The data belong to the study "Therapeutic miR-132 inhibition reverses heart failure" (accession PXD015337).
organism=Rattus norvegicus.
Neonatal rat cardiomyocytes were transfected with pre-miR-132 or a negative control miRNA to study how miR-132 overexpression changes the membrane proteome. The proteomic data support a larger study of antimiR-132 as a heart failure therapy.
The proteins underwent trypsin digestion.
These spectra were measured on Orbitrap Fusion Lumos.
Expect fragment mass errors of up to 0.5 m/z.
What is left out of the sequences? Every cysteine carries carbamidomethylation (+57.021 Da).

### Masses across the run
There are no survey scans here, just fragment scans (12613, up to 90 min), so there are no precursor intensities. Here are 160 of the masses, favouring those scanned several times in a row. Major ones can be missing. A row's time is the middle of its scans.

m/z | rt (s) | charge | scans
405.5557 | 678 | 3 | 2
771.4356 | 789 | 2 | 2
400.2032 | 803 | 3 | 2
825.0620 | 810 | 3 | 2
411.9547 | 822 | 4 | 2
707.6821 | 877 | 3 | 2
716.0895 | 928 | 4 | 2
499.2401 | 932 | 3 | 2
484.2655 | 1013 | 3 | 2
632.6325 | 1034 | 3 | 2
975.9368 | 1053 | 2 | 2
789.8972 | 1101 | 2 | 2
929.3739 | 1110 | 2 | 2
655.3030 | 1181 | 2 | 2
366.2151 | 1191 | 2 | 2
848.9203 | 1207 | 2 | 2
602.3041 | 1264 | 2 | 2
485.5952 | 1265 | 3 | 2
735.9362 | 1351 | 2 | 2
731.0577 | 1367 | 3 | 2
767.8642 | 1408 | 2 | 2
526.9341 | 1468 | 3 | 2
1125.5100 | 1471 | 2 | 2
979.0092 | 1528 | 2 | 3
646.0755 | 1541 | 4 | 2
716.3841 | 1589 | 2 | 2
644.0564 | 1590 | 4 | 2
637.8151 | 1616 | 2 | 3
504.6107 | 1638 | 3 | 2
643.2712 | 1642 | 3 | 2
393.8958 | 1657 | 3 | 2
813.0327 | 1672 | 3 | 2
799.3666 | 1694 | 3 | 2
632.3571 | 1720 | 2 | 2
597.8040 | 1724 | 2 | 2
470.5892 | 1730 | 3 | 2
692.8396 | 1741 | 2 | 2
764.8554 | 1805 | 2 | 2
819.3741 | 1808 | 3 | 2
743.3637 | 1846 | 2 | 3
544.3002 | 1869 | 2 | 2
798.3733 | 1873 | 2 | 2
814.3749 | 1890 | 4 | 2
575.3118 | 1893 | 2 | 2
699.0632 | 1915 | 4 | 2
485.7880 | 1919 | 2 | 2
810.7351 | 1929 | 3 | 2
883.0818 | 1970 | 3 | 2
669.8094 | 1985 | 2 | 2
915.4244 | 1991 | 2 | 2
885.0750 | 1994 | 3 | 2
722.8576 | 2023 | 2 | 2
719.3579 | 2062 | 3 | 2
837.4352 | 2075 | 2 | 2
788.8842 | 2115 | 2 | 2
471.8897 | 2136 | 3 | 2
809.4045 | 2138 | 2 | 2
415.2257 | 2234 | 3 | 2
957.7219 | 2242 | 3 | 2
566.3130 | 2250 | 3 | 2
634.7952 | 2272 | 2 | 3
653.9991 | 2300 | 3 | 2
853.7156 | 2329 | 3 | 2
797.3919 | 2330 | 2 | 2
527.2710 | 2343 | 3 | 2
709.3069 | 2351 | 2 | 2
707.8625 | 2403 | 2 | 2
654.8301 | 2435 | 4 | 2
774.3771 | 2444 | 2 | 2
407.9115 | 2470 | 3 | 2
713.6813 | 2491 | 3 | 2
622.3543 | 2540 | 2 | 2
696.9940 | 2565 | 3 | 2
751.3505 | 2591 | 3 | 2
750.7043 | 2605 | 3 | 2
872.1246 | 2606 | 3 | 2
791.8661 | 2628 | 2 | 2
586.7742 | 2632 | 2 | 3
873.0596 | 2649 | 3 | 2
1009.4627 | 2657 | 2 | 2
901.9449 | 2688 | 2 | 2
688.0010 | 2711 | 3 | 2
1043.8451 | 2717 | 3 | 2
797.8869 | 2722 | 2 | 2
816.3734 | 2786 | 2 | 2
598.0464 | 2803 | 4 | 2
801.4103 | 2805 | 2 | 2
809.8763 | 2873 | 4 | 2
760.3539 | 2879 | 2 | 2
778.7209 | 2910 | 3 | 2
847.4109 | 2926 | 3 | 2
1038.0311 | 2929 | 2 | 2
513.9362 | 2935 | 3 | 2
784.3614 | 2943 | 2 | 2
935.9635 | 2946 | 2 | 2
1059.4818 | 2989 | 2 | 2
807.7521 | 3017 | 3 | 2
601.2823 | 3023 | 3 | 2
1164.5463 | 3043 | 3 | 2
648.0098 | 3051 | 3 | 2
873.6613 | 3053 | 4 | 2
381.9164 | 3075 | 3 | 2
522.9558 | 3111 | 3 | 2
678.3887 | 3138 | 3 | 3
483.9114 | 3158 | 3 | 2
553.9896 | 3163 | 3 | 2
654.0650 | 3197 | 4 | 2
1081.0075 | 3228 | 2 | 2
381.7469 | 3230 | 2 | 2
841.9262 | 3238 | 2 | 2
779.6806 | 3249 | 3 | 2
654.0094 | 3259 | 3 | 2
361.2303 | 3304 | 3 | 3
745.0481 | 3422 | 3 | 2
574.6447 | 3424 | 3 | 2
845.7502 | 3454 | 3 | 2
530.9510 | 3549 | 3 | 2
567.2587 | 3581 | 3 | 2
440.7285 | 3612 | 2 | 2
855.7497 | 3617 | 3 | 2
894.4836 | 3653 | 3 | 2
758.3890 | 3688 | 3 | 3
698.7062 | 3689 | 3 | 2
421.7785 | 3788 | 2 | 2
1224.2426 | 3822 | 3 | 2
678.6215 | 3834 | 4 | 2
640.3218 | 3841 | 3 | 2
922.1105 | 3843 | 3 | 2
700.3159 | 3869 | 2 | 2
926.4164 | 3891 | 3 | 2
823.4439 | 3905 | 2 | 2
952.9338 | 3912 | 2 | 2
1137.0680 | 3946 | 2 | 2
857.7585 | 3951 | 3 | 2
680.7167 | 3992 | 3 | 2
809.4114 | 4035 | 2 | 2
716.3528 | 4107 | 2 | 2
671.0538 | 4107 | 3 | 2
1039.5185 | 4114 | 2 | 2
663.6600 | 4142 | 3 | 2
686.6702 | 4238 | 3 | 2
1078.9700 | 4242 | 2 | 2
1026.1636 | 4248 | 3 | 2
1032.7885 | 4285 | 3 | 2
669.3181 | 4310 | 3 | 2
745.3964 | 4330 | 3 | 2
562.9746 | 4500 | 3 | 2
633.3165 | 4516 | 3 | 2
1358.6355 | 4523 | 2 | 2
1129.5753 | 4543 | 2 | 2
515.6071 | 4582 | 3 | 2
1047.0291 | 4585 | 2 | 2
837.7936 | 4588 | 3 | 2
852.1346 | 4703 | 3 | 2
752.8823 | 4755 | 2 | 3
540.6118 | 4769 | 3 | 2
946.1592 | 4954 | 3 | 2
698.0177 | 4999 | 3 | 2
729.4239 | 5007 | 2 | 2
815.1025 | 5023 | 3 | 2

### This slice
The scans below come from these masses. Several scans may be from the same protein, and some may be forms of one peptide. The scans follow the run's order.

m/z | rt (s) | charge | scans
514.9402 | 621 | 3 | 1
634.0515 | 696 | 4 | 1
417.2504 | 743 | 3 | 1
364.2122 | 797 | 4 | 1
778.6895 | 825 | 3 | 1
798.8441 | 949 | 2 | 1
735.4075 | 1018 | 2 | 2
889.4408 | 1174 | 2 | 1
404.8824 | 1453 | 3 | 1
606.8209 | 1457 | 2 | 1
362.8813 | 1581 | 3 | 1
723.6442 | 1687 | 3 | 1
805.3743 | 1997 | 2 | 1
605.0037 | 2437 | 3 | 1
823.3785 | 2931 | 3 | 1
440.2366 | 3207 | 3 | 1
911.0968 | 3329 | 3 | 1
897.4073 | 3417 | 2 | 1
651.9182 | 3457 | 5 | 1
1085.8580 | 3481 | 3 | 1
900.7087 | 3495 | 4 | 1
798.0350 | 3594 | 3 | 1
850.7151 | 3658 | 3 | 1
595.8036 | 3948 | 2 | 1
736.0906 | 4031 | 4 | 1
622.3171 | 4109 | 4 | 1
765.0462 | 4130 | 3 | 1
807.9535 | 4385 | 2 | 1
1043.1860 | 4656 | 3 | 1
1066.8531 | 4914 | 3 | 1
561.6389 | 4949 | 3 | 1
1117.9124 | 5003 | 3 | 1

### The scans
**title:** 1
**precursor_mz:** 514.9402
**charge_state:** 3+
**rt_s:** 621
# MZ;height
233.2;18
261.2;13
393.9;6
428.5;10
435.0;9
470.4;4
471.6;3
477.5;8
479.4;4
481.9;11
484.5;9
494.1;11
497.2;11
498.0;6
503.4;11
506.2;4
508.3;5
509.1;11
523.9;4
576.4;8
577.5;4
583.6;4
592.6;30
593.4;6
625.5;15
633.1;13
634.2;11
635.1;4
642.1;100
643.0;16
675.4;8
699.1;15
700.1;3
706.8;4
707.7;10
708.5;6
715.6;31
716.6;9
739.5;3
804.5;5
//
Sequence: LFVHNKEVYHEK, probability 0.99
Source protein: Procollagen-lysine,2-oxoglutarate 5-dioxygenase 2 (Plod2, Q811A3)
What each peak is: 233.2 is a(2), 261.2 is b(2), 428.5 is y(10)^3+, 435.0 is b(7)^2+, 479.4 is b(4)-18, 484.5 is b(8)^2+, 497.2 is b(4), 509.1 is precursor-18^3+, 523.9 is y(8)^2+, 576.4 is y(4), 577.5 is y(4) iso1, 592.6 is y(9)^2+, 625.5 is b(10)-18^2+, 642.1 is y(10)^2+, 675.4 is y(5), 699.1 is b(11)^2+, 715.6 is y(11)^2+, 739.5 is b(6), 804.5 is y(6)

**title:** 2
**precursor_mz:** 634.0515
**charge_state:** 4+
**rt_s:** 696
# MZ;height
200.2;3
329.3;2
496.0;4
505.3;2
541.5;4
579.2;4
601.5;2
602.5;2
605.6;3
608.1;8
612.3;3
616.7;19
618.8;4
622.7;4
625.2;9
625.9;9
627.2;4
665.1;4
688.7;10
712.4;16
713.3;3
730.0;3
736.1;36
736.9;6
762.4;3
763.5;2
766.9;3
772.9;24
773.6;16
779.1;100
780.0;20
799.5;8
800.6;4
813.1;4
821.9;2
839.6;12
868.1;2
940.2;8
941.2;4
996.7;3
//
Sequence: AKEAAALGSHGSCSSEVEKETQEK, probability 0.90
Source protein: V-type proton ATPase subunit G (Atp6v1g1, B2GUV5)
What each peak is: 200.2 is b(2), 329.3 is b(3), 496.0 is y(8)^2+, 505.3 is y(4), 688.7 is y(19)^3+, 712.4 is b(8), 713.3 is b(8) iso1, 736.1 is y(21)^3+, 762.4 is y(6), 779.1 is y(22)^3+, 821.9 is b(17)^2+, 868.1 is y(15)^2+, 940.2 is y(17)^2+, 996.7 is y(18)^2+

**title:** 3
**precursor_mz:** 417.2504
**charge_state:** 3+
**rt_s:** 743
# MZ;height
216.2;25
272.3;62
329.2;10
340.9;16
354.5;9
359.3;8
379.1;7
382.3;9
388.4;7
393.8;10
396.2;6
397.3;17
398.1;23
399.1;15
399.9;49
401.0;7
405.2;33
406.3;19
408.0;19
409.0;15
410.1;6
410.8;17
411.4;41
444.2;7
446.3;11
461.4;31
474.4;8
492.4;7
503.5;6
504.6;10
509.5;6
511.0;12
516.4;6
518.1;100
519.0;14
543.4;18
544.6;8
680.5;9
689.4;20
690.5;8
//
Sequence: SQIIKHPSLAR, probability 0.99
Source protein: Large ribosomal subunit protein mL37 (Mrpl37, Q6AXT0)
What each peak is: 216.2 is b(2), 272.3 is y(5)^2+, 329.2 is b(3), 340.9 is y(6)^2+, 354.5 is b(6)^2+, 359.3 is y(3), 393.8 is b(7)-18^2+, 405.2 is y(7)^2+, 411.4 is precursor-18^3+, 446.3 is y(4), 461.4 is y(8)^2+, 518.1 is y(9)^2+, 543.4 is y(5), 544.6 is y(5) iso1, 680.5 is y(6), 689.4 is b(6)-18, 690.5 is b(6)-18 iso1

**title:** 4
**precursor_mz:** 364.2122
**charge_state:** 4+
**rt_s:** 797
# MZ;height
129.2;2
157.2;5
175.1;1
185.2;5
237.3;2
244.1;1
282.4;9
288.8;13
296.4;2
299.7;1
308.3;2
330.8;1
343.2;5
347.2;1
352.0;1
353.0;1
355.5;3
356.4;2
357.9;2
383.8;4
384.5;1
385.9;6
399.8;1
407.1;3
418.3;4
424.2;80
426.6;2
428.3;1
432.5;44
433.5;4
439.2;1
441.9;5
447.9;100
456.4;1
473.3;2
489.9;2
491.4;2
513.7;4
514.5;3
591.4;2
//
Sequence: LADKYPGVHIGKR, probability 0.99
Source protein: Procollagen-lysine,2-oxoglutarate 5-dioxygenase 2 (Plod2, Q811A3)
What each peak is: 185.2 is b(2), 282.4 is b(3)-18 or b(8)^3+, 288.8 is y(8)^3+, 355.5 is y(6)^2+, 383.8 is y(7)^2+, 424.2 is y(11)^3+, 432.5 is y(8)^2+, 447.9 is y(12)^3+, 491.4 is b(9)^2+

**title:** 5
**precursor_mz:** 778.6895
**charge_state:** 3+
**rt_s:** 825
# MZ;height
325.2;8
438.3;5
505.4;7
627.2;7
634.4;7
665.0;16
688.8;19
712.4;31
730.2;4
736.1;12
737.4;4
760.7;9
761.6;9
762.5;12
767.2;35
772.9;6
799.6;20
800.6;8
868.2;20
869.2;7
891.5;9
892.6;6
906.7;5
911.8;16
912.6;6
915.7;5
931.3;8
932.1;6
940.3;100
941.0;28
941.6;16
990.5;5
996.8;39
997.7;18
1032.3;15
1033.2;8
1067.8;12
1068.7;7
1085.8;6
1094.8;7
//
Compared with scan 2, this peptide measures about 199.13 Da lighter. Recurring here: scan 2's y(4), y(6), y(15)^2+, y(17)^2+, y(18)^2+ and y(21)^3+. Shifted by that mass, divided by the ion's charge: scan 2's y(22)^3+ to 712.4 (y(20)^3+ here).
Sequence: EAAALGSHGSCSSEVEKETQEK, probability 0.99
Source protein: V-type proton ATPase subunit G (Atp6v1g1, B2GUV5)
What each peak is: 325.2 is b(4)-18, 438.3 is b(5)-18, 505.4 is y(4), 627.2 is y(17)^3+, 634.4 is y(5), 665.0 is y(18)^3+, 712.4 is y(20)^3+, 736.1 is y(21)^3+, 737.4 is b(8), 762.5 is y(6), 772.9 is precursor-18^3+, 799.6 is y(14)^2+, 868.2 is y(15)^2+, 891.5 is y(7), 892.6 is y(7) iso1, 911.8 is y(16)^2+, 915.7 is b(18)^2+, 940.3 is y(17)^2+, 990.5 is y(8), 996.8 is y(18)^2+, 1032.3 is y(19)^2+, 1067.8 is y(20)^2+

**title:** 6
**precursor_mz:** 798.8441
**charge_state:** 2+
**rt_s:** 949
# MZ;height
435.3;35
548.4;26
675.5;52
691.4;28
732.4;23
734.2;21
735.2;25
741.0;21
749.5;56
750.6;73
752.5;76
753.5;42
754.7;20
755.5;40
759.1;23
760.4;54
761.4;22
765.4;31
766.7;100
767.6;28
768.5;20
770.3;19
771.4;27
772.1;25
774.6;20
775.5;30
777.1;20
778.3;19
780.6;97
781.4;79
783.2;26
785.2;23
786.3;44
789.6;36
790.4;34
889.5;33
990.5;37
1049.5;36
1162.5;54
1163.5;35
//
Sequence: SCTEETHGFICQK, probability 0.99
Source protein: C-type mannose receptor 2 (Mrc2, Q4TU93)
What each peak is: 435.3 is y(3), 548.4 is y(4), 675.5 is y(11)^2+, 752.5 is y(6), 753.5 is y(6) iso1, 755.5 is y(12)^2+, 789.6 is precursor-18^2+, 889.5 is y(7), 990.5 is y(8), 1049.5 is b(9), 1162.5 is b(10), 1163.5 is b(10) iso1

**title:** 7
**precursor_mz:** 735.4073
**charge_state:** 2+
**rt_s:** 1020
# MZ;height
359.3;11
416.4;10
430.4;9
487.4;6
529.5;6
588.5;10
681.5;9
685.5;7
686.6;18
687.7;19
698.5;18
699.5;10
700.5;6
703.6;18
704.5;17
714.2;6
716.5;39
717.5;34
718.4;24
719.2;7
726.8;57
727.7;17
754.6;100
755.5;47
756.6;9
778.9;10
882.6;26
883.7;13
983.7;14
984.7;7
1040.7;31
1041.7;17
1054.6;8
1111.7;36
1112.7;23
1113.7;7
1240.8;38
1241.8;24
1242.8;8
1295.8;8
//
Sequence: TKEAGTQPQLQIR, probability 0.99
Source protein: Hypoxia up-regulated protein 1 (Hyou1, Q63617)
What each peak is: 359.3 is b(3), 416.4 is y(3), 430.4 is b(4), 487.4 is b(5), 529.5 is y(4), 588.5 is b(6), 698.5 is b(7)-18, 716.5 is b(7), 726.8 is precursor-18^2+, 754.6 is y(6), 755.5 is y(6) iso1, 882.6 is y(7), 883.7 is y(7) iso1, 983.7 is y(8), 984.7 is y(8) iso1, 1040.7 is y(9), 1041.7 is y(9) iso1, 1054.6 is b(10), 1111.7 is y(10), 1112.7 is y(10) iso1, 1240.8 is y(11), 1241.8 is y(11) iso1, 1295.8 is b(12)

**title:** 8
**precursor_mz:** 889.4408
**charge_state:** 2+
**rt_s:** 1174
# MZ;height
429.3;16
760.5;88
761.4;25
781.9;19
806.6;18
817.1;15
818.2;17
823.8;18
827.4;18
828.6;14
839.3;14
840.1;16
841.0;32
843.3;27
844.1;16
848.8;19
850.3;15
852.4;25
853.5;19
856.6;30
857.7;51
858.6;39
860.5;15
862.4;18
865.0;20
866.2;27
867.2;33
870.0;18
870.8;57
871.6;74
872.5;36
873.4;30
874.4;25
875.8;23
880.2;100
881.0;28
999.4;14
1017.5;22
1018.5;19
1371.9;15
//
Sequence: AASAEEQATIERNPYK, probability 0.80; else other, probability 0.20
Source protein: Small ribosomal subunit protein uS7m (Mrps7, Q5I0K8), if the peptide is right
What each peak is: 806.6 is y(6), 880.2 is precursor-18^2+, 1371.9 is b(13)

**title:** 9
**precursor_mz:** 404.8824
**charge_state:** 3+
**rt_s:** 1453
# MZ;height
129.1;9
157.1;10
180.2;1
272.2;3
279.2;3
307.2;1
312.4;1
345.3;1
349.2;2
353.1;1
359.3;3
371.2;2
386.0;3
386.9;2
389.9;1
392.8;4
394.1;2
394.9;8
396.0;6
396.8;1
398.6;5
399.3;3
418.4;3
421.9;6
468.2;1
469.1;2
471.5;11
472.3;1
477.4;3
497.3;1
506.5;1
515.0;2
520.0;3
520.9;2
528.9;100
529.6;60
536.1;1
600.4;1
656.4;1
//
Sequence: GVDVREPDIGR, probability 0.99
Source protein: C-type mannose receptor 2 (Mrc2, Q4TU93)
What each peak is: 129.1 is a(2), 157.1 is b(2), 272.2 is b(3), 279.2 is y(5)^2+, 386.0 is y(10)^3+, 421.9 is y(7)^2+, 471.5 is y(8)^2+, 528.9 is y(9)^2+

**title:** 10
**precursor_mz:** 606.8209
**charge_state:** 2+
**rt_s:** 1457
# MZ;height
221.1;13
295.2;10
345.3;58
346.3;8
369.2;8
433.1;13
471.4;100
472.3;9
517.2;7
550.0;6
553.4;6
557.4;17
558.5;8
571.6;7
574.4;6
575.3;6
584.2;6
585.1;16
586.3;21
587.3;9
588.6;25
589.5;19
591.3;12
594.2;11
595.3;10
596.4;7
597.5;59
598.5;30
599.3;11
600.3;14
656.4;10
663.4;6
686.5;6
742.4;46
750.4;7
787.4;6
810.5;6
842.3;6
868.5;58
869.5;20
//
Sequence: GVDVREPDIGR, probability 0.99
Source protein: C-type mannose receptor 2 (Mrc2, Q4TU93)
What each peak is: 345.3 is y(3), 471.4 is y(8)^2+, 557.4 is y(5), 558.5 is y(5) iso1, 597.5 is precursor-18^2+, 656.4 is b(6), 686.5 is y(6), 842.3 is y(7), 868.5 is b(8), 869.5 is b(8) iso1

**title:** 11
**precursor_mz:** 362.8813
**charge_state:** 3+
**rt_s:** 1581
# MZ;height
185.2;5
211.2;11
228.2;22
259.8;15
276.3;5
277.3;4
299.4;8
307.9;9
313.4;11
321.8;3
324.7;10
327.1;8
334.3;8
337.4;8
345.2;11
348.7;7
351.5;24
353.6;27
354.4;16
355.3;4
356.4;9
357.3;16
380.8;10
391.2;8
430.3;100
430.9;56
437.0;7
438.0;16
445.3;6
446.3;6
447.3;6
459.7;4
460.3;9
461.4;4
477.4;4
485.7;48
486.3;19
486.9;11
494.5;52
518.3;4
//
Sequence: VQVLEGWKK, probability 0.95
Source protein: NAD(P)H dehydrogenase [quinone] 1 (Nqo1, P05982)
What each peak is: 228.2 is b(2), 259.8 is y(4)^2+, 327.1 is b(3), 380.8 is y(6)^2+, 430.3 is y(7)^2+, 494.5 is y(8)^2+, 518.3 is y(4)

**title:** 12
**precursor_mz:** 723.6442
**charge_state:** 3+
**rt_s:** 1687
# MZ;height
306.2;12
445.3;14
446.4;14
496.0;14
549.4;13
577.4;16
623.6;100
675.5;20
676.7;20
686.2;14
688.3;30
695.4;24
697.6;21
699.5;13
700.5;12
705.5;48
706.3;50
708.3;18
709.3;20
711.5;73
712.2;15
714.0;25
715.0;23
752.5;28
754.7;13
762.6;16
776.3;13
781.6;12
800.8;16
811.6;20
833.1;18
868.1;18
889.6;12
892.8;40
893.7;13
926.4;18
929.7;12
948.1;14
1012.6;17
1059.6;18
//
Compared with scan 6, this peptide measures about 572.24 Da heavier. Shared peaks include scan 6's y(6), y(7) and y(11)^2+.
Sequence: WDDRSCTEETHGFICQK, probability 0.99
Source protein: C-type mannose receptor 2 (Mrc2, Q4TU93)
What each peak is: 445.3 is y(7)^2+, 496.0 is y(8)^2+, 623.6 is y(15)^3+, 675.5 is y(11)^2+, 695.4 is y(5), 709.3 is b(11)^2+, 752.5 is y(6), 811.6 is b(13)^2+, 868.1 is b(14)^2+ or y(14)-18^2+, 889.6 is y(7), 948.1 is b(15)^2+

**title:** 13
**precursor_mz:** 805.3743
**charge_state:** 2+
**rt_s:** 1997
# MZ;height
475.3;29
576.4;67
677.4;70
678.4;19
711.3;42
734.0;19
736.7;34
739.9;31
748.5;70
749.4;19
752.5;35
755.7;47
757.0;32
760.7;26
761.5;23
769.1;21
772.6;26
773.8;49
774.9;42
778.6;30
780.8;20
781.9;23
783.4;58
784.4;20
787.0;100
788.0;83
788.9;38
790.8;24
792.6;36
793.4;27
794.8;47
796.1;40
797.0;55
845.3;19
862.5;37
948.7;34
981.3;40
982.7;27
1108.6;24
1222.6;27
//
Sequence: TSAQNCSLATTWNR, probability 0.99
Source protein: Large ribosomal subunit protein mL37 (Mrpl37, Q6AXT0)
What each peak is: 475.3 is y(3), 576.4 is y(4), 677.4 is y(5), 678.4 is y(5) iso1, 748.5 is y(6), 749.4 is b(7), 796.1 is precursor-18^2+, 845.3 is b(8)-17, 862.5 is b(8), 948.7 is y(8), 1108.6 is y(9), 1222.6 is y(10)

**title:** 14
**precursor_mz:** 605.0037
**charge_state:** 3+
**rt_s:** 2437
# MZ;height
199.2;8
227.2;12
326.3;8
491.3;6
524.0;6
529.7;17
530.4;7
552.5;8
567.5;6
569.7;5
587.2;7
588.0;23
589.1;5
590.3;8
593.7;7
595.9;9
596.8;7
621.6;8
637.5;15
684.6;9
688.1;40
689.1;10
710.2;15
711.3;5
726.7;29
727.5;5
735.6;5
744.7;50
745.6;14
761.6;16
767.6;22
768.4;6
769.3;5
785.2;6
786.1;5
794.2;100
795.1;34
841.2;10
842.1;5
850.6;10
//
Sequence: LLVITVATKENDGFHR, probability 0.99
Source protein: Procollagen-lysine,2-oxoglutarate 5-dioxygenase 2 (Plod2, Q811A3)
What each peak is: 199.2 is a(2), 227.2 is b(2), 326.3 is b(3), 529.7 is y(14)^3+, 552.5 is y(9)^2+, 567.5 is y(15)^3+, 588.0 is y(10)^2+, 621.6 is b(6)-18, 637.5 is y(11)^2+, 688.1 is y(12)^2+, 744.7 is y(13)^2+, 794.2 is y(14)^2+, 850.6 is y(15)^2+

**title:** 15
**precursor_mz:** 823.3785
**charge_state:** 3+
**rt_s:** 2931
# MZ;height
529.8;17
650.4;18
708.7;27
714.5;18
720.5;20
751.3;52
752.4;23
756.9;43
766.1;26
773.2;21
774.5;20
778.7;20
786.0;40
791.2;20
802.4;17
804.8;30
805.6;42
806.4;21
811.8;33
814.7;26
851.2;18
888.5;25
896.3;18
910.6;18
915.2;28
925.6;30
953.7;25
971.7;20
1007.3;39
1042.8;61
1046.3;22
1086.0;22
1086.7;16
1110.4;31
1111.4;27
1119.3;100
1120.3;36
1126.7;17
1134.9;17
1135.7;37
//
Sequence: LSSDQEQHWWIGLHTSESDGR, probability 0.90
Source protein: C-type mannose receptor 2 (Mrc2, Q4TU93)
What each peak is: 529.8 is y(10)^2+, 650.4 is y(6), 751.3 is y(7), 752.4 is y(7) iso1, 756.9 is y(19)^3+, 786.0 is y(20)^3+, 791.2 is b(13)^2+, 888.5 is y(8), 925.6 is b(8), 953.7 is b(16)^2+, 1119.3 is b(19)^2+, 1134.9 is y(19)^2+

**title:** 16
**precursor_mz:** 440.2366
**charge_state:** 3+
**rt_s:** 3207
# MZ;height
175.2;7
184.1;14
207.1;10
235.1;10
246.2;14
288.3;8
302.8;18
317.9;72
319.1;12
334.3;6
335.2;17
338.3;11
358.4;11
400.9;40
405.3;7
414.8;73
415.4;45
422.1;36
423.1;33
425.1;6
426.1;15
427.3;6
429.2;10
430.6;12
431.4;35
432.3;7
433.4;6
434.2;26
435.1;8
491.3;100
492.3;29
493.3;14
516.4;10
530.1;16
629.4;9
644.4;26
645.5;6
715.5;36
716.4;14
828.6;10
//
Sequence: KSWIEALGVCR, probability 0.99
Source protein: C-type mannose receptor 2 (Mrc2, Q4TU93)
What each peak is: 175.2 is y(1), 246.2 is y(4)^2+, 302.8 is y(5)^2+, 335.2 is y(2), 338.3 is y(6)^2+, 358.4 is b(6)^2+, 414.8 is b(7)^2+, 434.2 is y(3), 435.1 is y(3) iso1, 491.3 is y(4), 492.3 is y(4) iso1, 644.4 is b(5), 645.5 is b(5) iso1, 715.5 is b(6), 716.4 is b(6) iso1, 828.6 is b(7)

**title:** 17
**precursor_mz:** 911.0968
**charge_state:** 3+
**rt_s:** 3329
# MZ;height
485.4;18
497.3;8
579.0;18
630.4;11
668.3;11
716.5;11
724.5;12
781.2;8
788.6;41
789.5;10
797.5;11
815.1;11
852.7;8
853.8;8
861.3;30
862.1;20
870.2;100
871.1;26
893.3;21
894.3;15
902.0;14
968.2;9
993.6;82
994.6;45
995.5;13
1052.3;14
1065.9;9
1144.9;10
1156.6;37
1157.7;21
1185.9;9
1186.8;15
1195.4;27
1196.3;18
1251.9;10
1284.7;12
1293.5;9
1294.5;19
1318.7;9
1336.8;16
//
Sequence: NDITGEPKDSENFQYPVESSLAYK, probability 0.99
Source protein: NAD(P)H dehydrogenase [quinone] 1 (Nqo1, P05982)
What each peak is: 579.0 is y(10)^2+, 630.4 is b(6), 668.3 is y(6), 716.5 is y(12)^2+, 724.5 is b(13)^2+, 788.6 is b(14)^2+, 797.5 is y(7), 870.2 is b(15)^2+, 968.2 is b(17)^2+, 993.6 is y(9), 994.6 is y(9) iso1, 1144.9 is y(20)^2+, 1156.6 is y(10), 1157.7 is y(10) iso1, 1195.4 is y(21)^2+, 1251.9 is y(22)^2+, 1284.7 is y(11), 1293.5 is b(23)^2+

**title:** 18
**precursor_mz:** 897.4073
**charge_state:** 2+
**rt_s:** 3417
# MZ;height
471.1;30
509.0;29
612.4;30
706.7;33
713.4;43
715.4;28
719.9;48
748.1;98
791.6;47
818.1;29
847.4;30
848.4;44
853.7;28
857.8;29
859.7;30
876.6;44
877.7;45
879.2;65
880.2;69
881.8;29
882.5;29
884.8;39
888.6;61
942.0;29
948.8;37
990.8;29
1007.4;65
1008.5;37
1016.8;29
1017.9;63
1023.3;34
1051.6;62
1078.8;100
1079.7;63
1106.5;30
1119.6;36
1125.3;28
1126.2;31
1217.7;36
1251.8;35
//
Sequence: WLSGDEVMYTHWNR, probability 0.90
Source protein: C-type mannose receptor 2 (Mrc2, Q4TU93)
What each peak is: 612.4 is y(4), 713.4 is y(5), 748.1 is y(12)^2+, 876.6 is y(6), 888.6 is precursor-18^2+, 1007.4 is y(7), 1008.5 is y(7) iso1, 1106.5 is y(8)

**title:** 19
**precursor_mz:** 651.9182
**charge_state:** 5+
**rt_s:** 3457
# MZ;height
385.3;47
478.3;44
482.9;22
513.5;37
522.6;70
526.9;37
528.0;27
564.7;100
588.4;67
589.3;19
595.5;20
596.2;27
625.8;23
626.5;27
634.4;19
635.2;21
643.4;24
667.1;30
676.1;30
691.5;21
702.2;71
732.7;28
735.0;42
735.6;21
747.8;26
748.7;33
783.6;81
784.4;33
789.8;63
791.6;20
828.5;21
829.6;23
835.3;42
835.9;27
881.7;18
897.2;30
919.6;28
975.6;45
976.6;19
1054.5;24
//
Sequence: SLRPHHDASTFTINIALNNVGEDFQGGGCK, probability 0.90
Source protein: Procollagen-lysine,2-oxoglutarate 5-dioxygenase 2 (Plod2, Q811A3)
What each peak is: 478.3 is y(5), 588.4 is y(6)-18 or b(16)^3+, 634.4 is y(12)^2+, 676.1 is b(12)^2+, 691.5 is y(13)^2+, 732.7 is b(13)^2+, 735.0 is b(20)^3+, 783.6 is y(15)^2+, 789.8 is b(14)^2+, 835.3 is b(23)^3+, 881.7 is b(16)^2+, 897.2 is y(17)^2+, 1054.5 is y(10)

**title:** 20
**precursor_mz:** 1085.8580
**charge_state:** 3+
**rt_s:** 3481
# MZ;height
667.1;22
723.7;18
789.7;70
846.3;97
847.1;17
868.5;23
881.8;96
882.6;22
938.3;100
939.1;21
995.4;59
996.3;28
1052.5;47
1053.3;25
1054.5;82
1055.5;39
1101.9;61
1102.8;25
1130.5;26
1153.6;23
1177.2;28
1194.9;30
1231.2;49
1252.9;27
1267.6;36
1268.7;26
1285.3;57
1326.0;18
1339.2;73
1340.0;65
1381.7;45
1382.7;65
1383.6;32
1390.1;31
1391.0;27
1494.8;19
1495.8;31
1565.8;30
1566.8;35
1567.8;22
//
The same neutral mass as scan 19, at another charge and at about the same time. Shared peaks include that scan's b(14)^2+, b(16)^2+ and y(10).
Sequence: SLRPHHDASTFTINIALNNVGEDFQGGGCK, probability 0.90
Source protein: Procollagen-lysine,2-oxoglutarate 5-dioxygenase 2 (Plod2, Q811A3)
What each peak is: 789.7 is b(14)^2+, 846.3 is b(15)^2+, 868.5 is y(8), 881.8 is b(16)^2+, 938.3 is b(17)^2+, 995.4 is b(18)^2+, 1052.5 is b(19)^2+, 1054.5 is y(10), 1055.5 is y(10) iso1, 1101.9 is b(20)^2+, 1130.5 is b(21)^2+, 1153.6 is y(11), 1194.9 is b(22)^2+, 1267.6 is y(12), 1268.7 is y(12) iso1, 1326.0 is b(24)^2+, 1381.7 is y(13), 1390.1 is b(25)^2+, 1494.8 is y(14), 1565.8 is y(15), 1566.8 is y(15) iso1

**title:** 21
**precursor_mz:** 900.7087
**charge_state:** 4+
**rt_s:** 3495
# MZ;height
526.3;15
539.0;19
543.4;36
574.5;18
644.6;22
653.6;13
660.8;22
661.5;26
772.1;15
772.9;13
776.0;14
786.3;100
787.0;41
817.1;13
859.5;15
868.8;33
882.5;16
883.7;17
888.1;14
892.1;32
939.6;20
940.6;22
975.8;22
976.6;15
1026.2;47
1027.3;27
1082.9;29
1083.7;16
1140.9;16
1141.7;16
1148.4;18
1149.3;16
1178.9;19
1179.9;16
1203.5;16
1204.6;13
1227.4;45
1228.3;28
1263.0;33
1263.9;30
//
Sequence: IIRQEEGLHAGTMLTTLTAQDPDRYMQQNIR, probability 0.90
Source protein: Cadherin-2 (Cdh2, Q9Z1Y3)
What each peak is: 539.0 is b(9)^2+, 574.5 is b(10)^2+, 653.6 is b(12)^2+, 660.8 is y(10)^2+, 817.1 is b(15)-18^2+, 883.7 is b(24)^3+, 888.1 is y(23)^3+, 939.6 is b(8), 975.8 is y(16)^2+, 1026.2 is y(17)^2+, 1082.9 is y(18)^2+ or b(20)^2+, 1140.9 is b(21)^2+, 1148.4 is y(19)^2+, 1227.4 is y(21)^2+, 1263.0 is y(22)^2+

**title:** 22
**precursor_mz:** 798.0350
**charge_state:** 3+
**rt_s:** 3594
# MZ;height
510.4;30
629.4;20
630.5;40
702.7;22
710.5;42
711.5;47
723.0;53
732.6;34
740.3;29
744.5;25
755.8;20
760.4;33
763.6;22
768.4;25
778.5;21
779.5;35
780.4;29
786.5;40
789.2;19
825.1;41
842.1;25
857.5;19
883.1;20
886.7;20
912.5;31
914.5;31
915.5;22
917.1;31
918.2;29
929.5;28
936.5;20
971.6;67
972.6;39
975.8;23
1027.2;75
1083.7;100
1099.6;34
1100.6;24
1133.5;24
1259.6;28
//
Sequence: SKNIDADGQGFCQGGFSIDFTK, probability 0.99
Source protein: Integrin subunit alpha V (Itgav, F1LZX9)
What each peak is: 510.4 is y(4), 629.4 is b(6), 630.5 is y(11)^2+, 710.5 is y(6), 711.5 is b(13)^2+, 732.6 is y(13)^2+, 740.3 is b(14)^2+, 744.5 is b(7), 768.4 is b(15)^2+, 825.1 is y(15)^2+, 842.1 is b(16)^2+, 857.5 is y(7), 912.5 is b(9)-17, 914.5 is y(8), 915.5 is y(8) iso1, 929.5 is b(9), 971.6 is y(9), 972.6 is y(9) iso1, 975.8 is y(18)^2+, 1099.6 is y(10), 1100.6 is y(10) iso1, 1133.5 is b(11), 1259.6 is y(11)

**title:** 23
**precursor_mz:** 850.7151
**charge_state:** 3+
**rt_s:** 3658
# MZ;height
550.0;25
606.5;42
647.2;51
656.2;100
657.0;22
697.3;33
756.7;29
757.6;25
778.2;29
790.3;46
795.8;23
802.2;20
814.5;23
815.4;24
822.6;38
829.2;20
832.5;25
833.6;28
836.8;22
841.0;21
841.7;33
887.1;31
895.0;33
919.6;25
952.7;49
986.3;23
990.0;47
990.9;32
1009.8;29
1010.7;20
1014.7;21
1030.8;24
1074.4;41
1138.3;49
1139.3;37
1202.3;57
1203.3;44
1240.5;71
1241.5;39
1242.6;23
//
Sequence: SGPAEATEKNILVSDMEMNEQQE, probability 0.99
Source protein: C-type mannose receptor 2 (Mrc2, Q4TU93)
What each peak is: 550.0 is b(11)^2+, 606.5 is b(12)^2+, 647.2 is y(5), 656.2 is b(13)^2+, 756.7 is b(15)^2+, 778.2 is y(6), 822.6 is b(16)^2+, 887.1 is b(17)^2+, 952.7 is b(18)^2+, 1009.8 is b(19)^2+, 1074.4 is b(20)^2+, 1138.3 is b(21)^2+, 1202.3 is b(22)^2+, 1240.5 is y(10), 1241.5 is y(10) iso1

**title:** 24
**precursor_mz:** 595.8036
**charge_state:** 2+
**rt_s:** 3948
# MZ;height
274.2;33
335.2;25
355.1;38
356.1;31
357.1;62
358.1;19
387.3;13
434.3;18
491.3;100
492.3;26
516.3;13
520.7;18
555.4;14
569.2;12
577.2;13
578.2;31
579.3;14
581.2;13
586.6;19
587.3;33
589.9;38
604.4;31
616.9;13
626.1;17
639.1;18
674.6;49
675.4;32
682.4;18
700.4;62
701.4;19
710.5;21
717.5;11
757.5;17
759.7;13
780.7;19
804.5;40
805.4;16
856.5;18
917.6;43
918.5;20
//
Against scan 16, this peptide measures about 128.10 Da lighter. Shared peaks include that scan's y(2), y(3) and y(4). Shifted by that mass: scan 16's b(5) to 516.3 (b(4) here), b(7) to 700.4 (b(6) here).
Sequence: SWIEALGVCR, probability 0.99
Source protein: C-type mannose receptor 2 (Mrc2, Q4TU93)
What each peak is: 274.2 is b(2), 335.2 is y(2), 387.3 is b(3), 434.3 is y(3), 491.3 is y(4), 492.3 is y(4) iso1, 516.3 is b(4), 604.4 is y(5), 675.4 is y(6), 682.4 is b(6)-18, 700.4 is b(6), 701.4 is b(6) iso1, 757.5 is b(7), 804.5 is y(7), 805.4 is y(7) iso1, 856.5 is b(8), 917.6 is y(8), 918.5 is y(8) iso1

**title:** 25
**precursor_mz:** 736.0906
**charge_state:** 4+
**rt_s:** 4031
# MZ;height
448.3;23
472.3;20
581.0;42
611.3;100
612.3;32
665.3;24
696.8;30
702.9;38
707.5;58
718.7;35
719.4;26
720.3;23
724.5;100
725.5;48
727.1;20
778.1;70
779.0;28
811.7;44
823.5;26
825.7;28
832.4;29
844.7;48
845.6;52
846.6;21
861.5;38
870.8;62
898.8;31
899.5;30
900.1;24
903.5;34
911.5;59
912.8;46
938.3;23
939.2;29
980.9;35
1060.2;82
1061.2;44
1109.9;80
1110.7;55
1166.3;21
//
Sequence: KGWTWHSPSCYWLGEDQVIYSDAR, probability 0.90
Source protein: C-type mannose receptor 2 (Mrc2, Q4TU93)
What each peak is: 448.3 is y(4), 611.3 is y(5), 612.3 is y(5) iso1, 724.5 is y(6), 725.5 is y(6) iso1, 778.1 is b(19)^3+, 823.5 is y(7), 832.4 is b(20)^3+, 845.6 is b(13)^2+, 861.5 is b(21)^3+, 938.3 is y(15)^2+, 1060.2 is b(17)^2+, 1109.9 is b(18)^2+, 1166.3 is b(19)^2+

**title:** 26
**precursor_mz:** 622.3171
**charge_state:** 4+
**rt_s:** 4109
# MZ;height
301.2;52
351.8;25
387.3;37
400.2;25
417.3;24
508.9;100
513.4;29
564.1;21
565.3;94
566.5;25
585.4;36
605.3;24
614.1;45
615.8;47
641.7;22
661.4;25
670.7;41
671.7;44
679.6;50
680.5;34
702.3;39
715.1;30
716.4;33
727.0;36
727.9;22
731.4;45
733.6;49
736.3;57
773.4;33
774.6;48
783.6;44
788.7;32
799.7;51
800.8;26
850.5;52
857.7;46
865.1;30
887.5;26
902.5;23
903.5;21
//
Sequence: RMEKDLNELQTLIEAHFENR, probability 0.99
Source protein: Troponin T, cardiac muscle (Tnnt2, P50753)
What each peak is: 351.8 is y(5)^2+, 387.3 is b(6)^2+ or y(6)^2+, 400.2 is b(3)-17 or y(3)-18, 417.3 is b(3), 565.3 is y(4), 566.5 is y(4) iso1, 615.8 is y(10)^2+, 679.6 is y(11)^2+, 702.3 is y(5), 736.3 is y(12)^2+ or b(12)^2+, 773.4 is y(6) or b(6), 857.7 is y(14)^2+ or b(14)^2+, 887.5 is b(7), 902.5 is y(7)

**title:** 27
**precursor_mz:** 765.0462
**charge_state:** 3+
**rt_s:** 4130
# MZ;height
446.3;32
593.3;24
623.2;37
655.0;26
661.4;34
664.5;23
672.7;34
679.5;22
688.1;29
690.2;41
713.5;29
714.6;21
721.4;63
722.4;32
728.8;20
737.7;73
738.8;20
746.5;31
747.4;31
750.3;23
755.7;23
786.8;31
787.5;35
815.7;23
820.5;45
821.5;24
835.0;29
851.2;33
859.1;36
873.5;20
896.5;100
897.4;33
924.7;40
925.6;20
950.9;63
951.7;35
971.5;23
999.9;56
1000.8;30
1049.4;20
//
Sequence: GATDVDRNGYPDLVVGAFGVDR, probability 0.90
Source protein: Integrin subunit alpha V (Itgav, F1LZX9)
What each peak is: 446.3 is y(4), 593.3 is y(5), 623.2 is y(12)^2+, 664.5 is y(6), 688.1 is b(13)^2+, 721.4 is y(7), 722.4 is y(7) iso1, 737.7 is b(14)^2+, 746.5 is y(21)^3+, 786.8 is b(15)^2+, 815.7 is b(16)^2+, 820.5 is y(8), 821.5 is y(8) iso1, 851.2 is b(17)^2+, 924.7 is b(18)^2+, 1049.4 is b(10)

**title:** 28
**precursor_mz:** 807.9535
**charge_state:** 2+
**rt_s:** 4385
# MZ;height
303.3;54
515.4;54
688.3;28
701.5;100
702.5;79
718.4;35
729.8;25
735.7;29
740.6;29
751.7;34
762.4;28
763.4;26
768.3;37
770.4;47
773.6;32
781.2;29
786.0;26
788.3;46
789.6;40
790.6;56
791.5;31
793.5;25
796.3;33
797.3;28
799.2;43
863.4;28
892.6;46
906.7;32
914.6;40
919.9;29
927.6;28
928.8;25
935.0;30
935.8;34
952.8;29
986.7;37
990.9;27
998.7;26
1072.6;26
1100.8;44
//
Sequence: IVFAADALLWPDKR, probability 0.90
Source protein: Procollagen-lysine,2-oxoglutarate 5-dioxygenase 2 (Plod2, Q811A3)
What each peak is: 303.3 is y(2), 515.4 is y(4), 688.3 is b(7), 701.5 is y(5), 751.7 is y(13)^2+, 799.2 is precursor-18^2+, 914.6 is b(9), 927.6 is y(7), 998.7 is y(8), 1100.8 is b(10)

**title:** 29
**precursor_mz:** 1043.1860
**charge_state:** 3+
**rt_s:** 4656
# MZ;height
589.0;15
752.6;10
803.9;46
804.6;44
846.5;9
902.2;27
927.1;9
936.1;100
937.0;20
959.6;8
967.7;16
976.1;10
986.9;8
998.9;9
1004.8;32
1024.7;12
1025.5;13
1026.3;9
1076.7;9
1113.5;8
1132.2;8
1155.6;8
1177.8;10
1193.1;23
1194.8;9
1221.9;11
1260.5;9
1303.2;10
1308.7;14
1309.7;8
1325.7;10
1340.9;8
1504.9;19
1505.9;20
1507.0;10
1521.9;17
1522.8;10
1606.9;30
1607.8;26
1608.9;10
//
Sequence: QPLRESGPTLDMPVPSSFNDITQEAELR, probability 0.90
Source protein: Beta-glucuronidase (Gusb, P06760)
What each peak is: 752.6 is b(14)-18^2+, 803.9 is y(14)^2+, 846.5 is y(7), 902.2 is y(16)^2+, 959.6 is y(8), 967.7 is y(17)^2+, 1132.2 is y(20)^2+, 1177.8 is b(11)-17, 1194.8 is b(11), 1325.7 is b(12), 1521.9 is b(14), 1522.8 is b(14) iso1, 1606.9 is y(14), 1607.8 is y(14) iso1

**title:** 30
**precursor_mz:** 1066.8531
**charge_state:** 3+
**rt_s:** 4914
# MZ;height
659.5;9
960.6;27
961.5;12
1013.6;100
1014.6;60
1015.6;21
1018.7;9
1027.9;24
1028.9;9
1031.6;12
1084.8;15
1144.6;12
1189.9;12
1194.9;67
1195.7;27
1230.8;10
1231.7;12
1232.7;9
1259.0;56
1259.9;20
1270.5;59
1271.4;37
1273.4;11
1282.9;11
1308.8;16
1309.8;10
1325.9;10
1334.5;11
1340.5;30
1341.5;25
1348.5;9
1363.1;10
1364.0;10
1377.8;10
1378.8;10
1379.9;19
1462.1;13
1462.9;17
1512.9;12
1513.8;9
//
Sequence: STGLNSVPSQILQGQWAAQSMPPSFGYSMK via the M+1 peak, probability 0.60; else other, probability 0.40
Source protein: Integrin subunit alpha V (Itgav, F1LZX9), if the peptide is right
What each peak is: 659.5 is b(7), 1013.6 is y(9), 1014.6 is y(9) iso1, 1018.7 is b(20)-18^2+, 1027.9 is b(20)^2+, 1084.8 is b(11), 1144.6 is y(10), 1231.7 is y(11), 1232.7 is y(11) iso1, 1270.5 is y(23)^2+, 1308.8 is b(13)-17, 1309.8 is b(13)-17 iso1, 1325.9 is b(13), 1363.1 is y(25)^2+

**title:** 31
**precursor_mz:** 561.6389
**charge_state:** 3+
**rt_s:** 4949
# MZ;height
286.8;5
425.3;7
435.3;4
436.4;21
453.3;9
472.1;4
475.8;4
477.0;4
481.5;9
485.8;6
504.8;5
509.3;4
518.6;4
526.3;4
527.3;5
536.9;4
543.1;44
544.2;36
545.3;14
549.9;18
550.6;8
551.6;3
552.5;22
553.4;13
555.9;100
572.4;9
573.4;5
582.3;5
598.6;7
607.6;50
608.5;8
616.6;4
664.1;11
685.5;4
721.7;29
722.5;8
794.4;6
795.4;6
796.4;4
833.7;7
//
Sequence: QIDLENVWLHFIR, probability 0.99
Source protein: Procollagen-lysine,2-oxoglutarate 5-dioxygenase 2 (Plod2, Q811A3)
What each peak is: 435.3 is y(3), 436.4 is y(6)^2+, 453.3 is b(4)-17, 481.5 is y(11)^3+, 485.8 is y(7)^2+, 543.1 is y(8)^2+, 555.9 is precursor-18^3+, 572.4 is y(4), 573.4 is y(4) iso1, 582.3 is b(5)-17, 607.6 is y(9)^2+, 664.1 is y(10)^2+, 685.5 is y(5), 721.7 is y(11)^2+, 794.4 is b(7)-18

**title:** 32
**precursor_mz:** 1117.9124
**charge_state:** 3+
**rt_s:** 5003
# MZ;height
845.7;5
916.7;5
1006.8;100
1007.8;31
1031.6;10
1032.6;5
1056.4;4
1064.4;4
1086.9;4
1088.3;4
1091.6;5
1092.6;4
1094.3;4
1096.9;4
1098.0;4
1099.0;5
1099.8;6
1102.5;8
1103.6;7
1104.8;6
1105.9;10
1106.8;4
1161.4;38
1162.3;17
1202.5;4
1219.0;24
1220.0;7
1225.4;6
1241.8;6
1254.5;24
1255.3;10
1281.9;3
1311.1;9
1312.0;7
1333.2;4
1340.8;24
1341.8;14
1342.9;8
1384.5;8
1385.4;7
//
Sequence: LVDQEFLADPLVPPQLTIKDFYMTDSISR, probability 0.90
Source protein: NADH-ubiquinone oxidoreductase 75 kDa subunit, mitochondrial (Ndufs1, Q66HF1)
What each peak is: 916.7 is b(8), 1006.8 is y(17)^2+, 1031.6 is b(9), 1032.6 is b(9) iso1, 1056.4 is y(18)^2+, 1102.5 is y(9)-17, 1103.6 is y(9)-17 iso1, 1161.4 is y(20)^2+, 1219.0 is y(21)^2+, 1241.8 is b(11), 1254.5 is y(22)^2+, 1311.1 is y(23)^2+, 1340.8 is b(12), 1341.8 is b(12) iso1, 1384.5 is y(24)^2+

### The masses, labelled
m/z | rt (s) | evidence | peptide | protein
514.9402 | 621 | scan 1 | LFVHNKEVYHEK | Plod2
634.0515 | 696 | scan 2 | AKEAAALGSHGSCSSEVEKETQEK | Atp6v1g1
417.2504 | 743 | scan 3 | SQIIKHPSLAR | Mrpl37
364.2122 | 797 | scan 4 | LADKYPGVHIGKR | Plod2
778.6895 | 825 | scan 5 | EAAALGSHGSCSSEVEKETQEK | Atp6v1g1
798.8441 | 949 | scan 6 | SCTEETHGFICQK | Mrc2
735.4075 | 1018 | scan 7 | TKEAGTQPQLQIR | Hyou1
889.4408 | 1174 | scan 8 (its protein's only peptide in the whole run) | AASAEEQATIERNPYK (uncertain) | Mrps7, if the peptide is right (rests on one peptide)
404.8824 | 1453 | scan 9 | GVDVREPDIGR | Mrc2
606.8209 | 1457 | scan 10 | GVDVREPDIGR | Mrc2
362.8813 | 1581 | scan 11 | VQVLEGWKK | Nqo1
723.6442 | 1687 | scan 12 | WDDRSCTEETHGFICQK | Mrc2
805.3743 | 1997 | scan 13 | TSAQNCSLATTWNR | Mrpl37
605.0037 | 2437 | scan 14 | LLVITVATKENDGFHR | Plod2
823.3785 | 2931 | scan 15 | LSSDQEQHWWIGLHTSESDGR | Mrc2
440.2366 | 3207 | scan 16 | KSWIEALGVCR | Mrc2
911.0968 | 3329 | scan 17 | NDITGEPKDSENFQYPVESSLAYK | Nqo1
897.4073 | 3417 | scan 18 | WLSGDEVMYTHWNR | Mrc2
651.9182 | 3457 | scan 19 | SLRPHHDASTFTINIALNNVGEDFQGGGCK | Plod2
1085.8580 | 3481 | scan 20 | SLRPHHDASTFTINIALNNVGEDFQGGGCK | Plod2
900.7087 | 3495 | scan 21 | IIRQEEGLHAGTMLTTLTAQDPDRYMQQNIR | Cdh2
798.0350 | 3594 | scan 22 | SKNIDADGQGFCQGGFSIDFTK | Itgav
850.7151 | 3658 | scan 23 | SGPAEATEKNILVSDMEMNEQQE | Mrc2
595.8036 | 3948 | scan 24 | SWIEALGVCR | Mrc2
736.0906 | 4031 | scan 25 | KGWTWHSPSCYWLGEDQVIYSDAR | Mrc2
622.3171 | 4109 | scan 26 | RMEKDLNELQTLIEAHFENR | Tnnt2
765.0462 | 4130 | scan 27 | GATDVDRNGYPDLVVGAFGVDR | Itgav
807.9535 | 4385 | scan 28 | IVFAADALLWPDKR | Plod2
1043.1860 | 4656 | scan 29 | QPLRESGPTLDMPVPSSFNDITQEAELR | Gusb
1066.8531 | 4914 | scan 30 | STGLNSVPSQILQGQWAAQSMPPSFGYSMK via the M+1 peak (uncertain) | Itgav, if the peptide is right
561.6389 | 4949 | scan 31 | QIDLENVWLHFIR | Plod2
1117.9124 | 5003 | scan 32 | LVDQEFLADPLVPPQLTIKDFYMTDSISR | Ndufs1

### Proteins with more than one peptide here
- Scans 1, 4, 14, 19, 20, 28 and 31: 6 peptides of Procollagen-lysine,2-oxoglutarate 5-dioxygenase 2 (Plod2, Q811A3). These scans cover residues 39-54, 136-162, 330-341, 615-627 and 662-691 of its 737 residues.
- Scans 2 and 5: 2 peptides of V-type proton ATPase subunit G (Atp6v1g1, B2GUV5). These scans cover residues 57-80 of its 118 residues.
- Scans 3 and 13: 2 peptides of Large ribosomal subunit protein mL37 (Mrpl37, Q6AXT0). These scans cover residues 190-200 and 202-215 of its 423 residues.
- Scans 6, 9, 10, 12, 15, 16, 18, 23, 24 and 25: 9 peptides of C-type mannose receptor 2 (Mrc2, Q4TU93). These scans cover residues 522-545, 594-607, 694-704, 812-822, 878-898, 1092-1108 and 1458-1480 of its 1480 residues.
- Scans 11 and 17: 2 peptides of NAD(P)H dehydrogenase [quinone] 1 (Nqo1, P05982). These scans cover residues 54-77 and 202-210 of its 274 residues.
- Scans 22 and 27: 2 peptides of Integrin subunit alpha V (Itgav, F1LZX9). These scans cover residues 174-195 and 440-461 of its 1043 residues. Scan 30 may belong here too.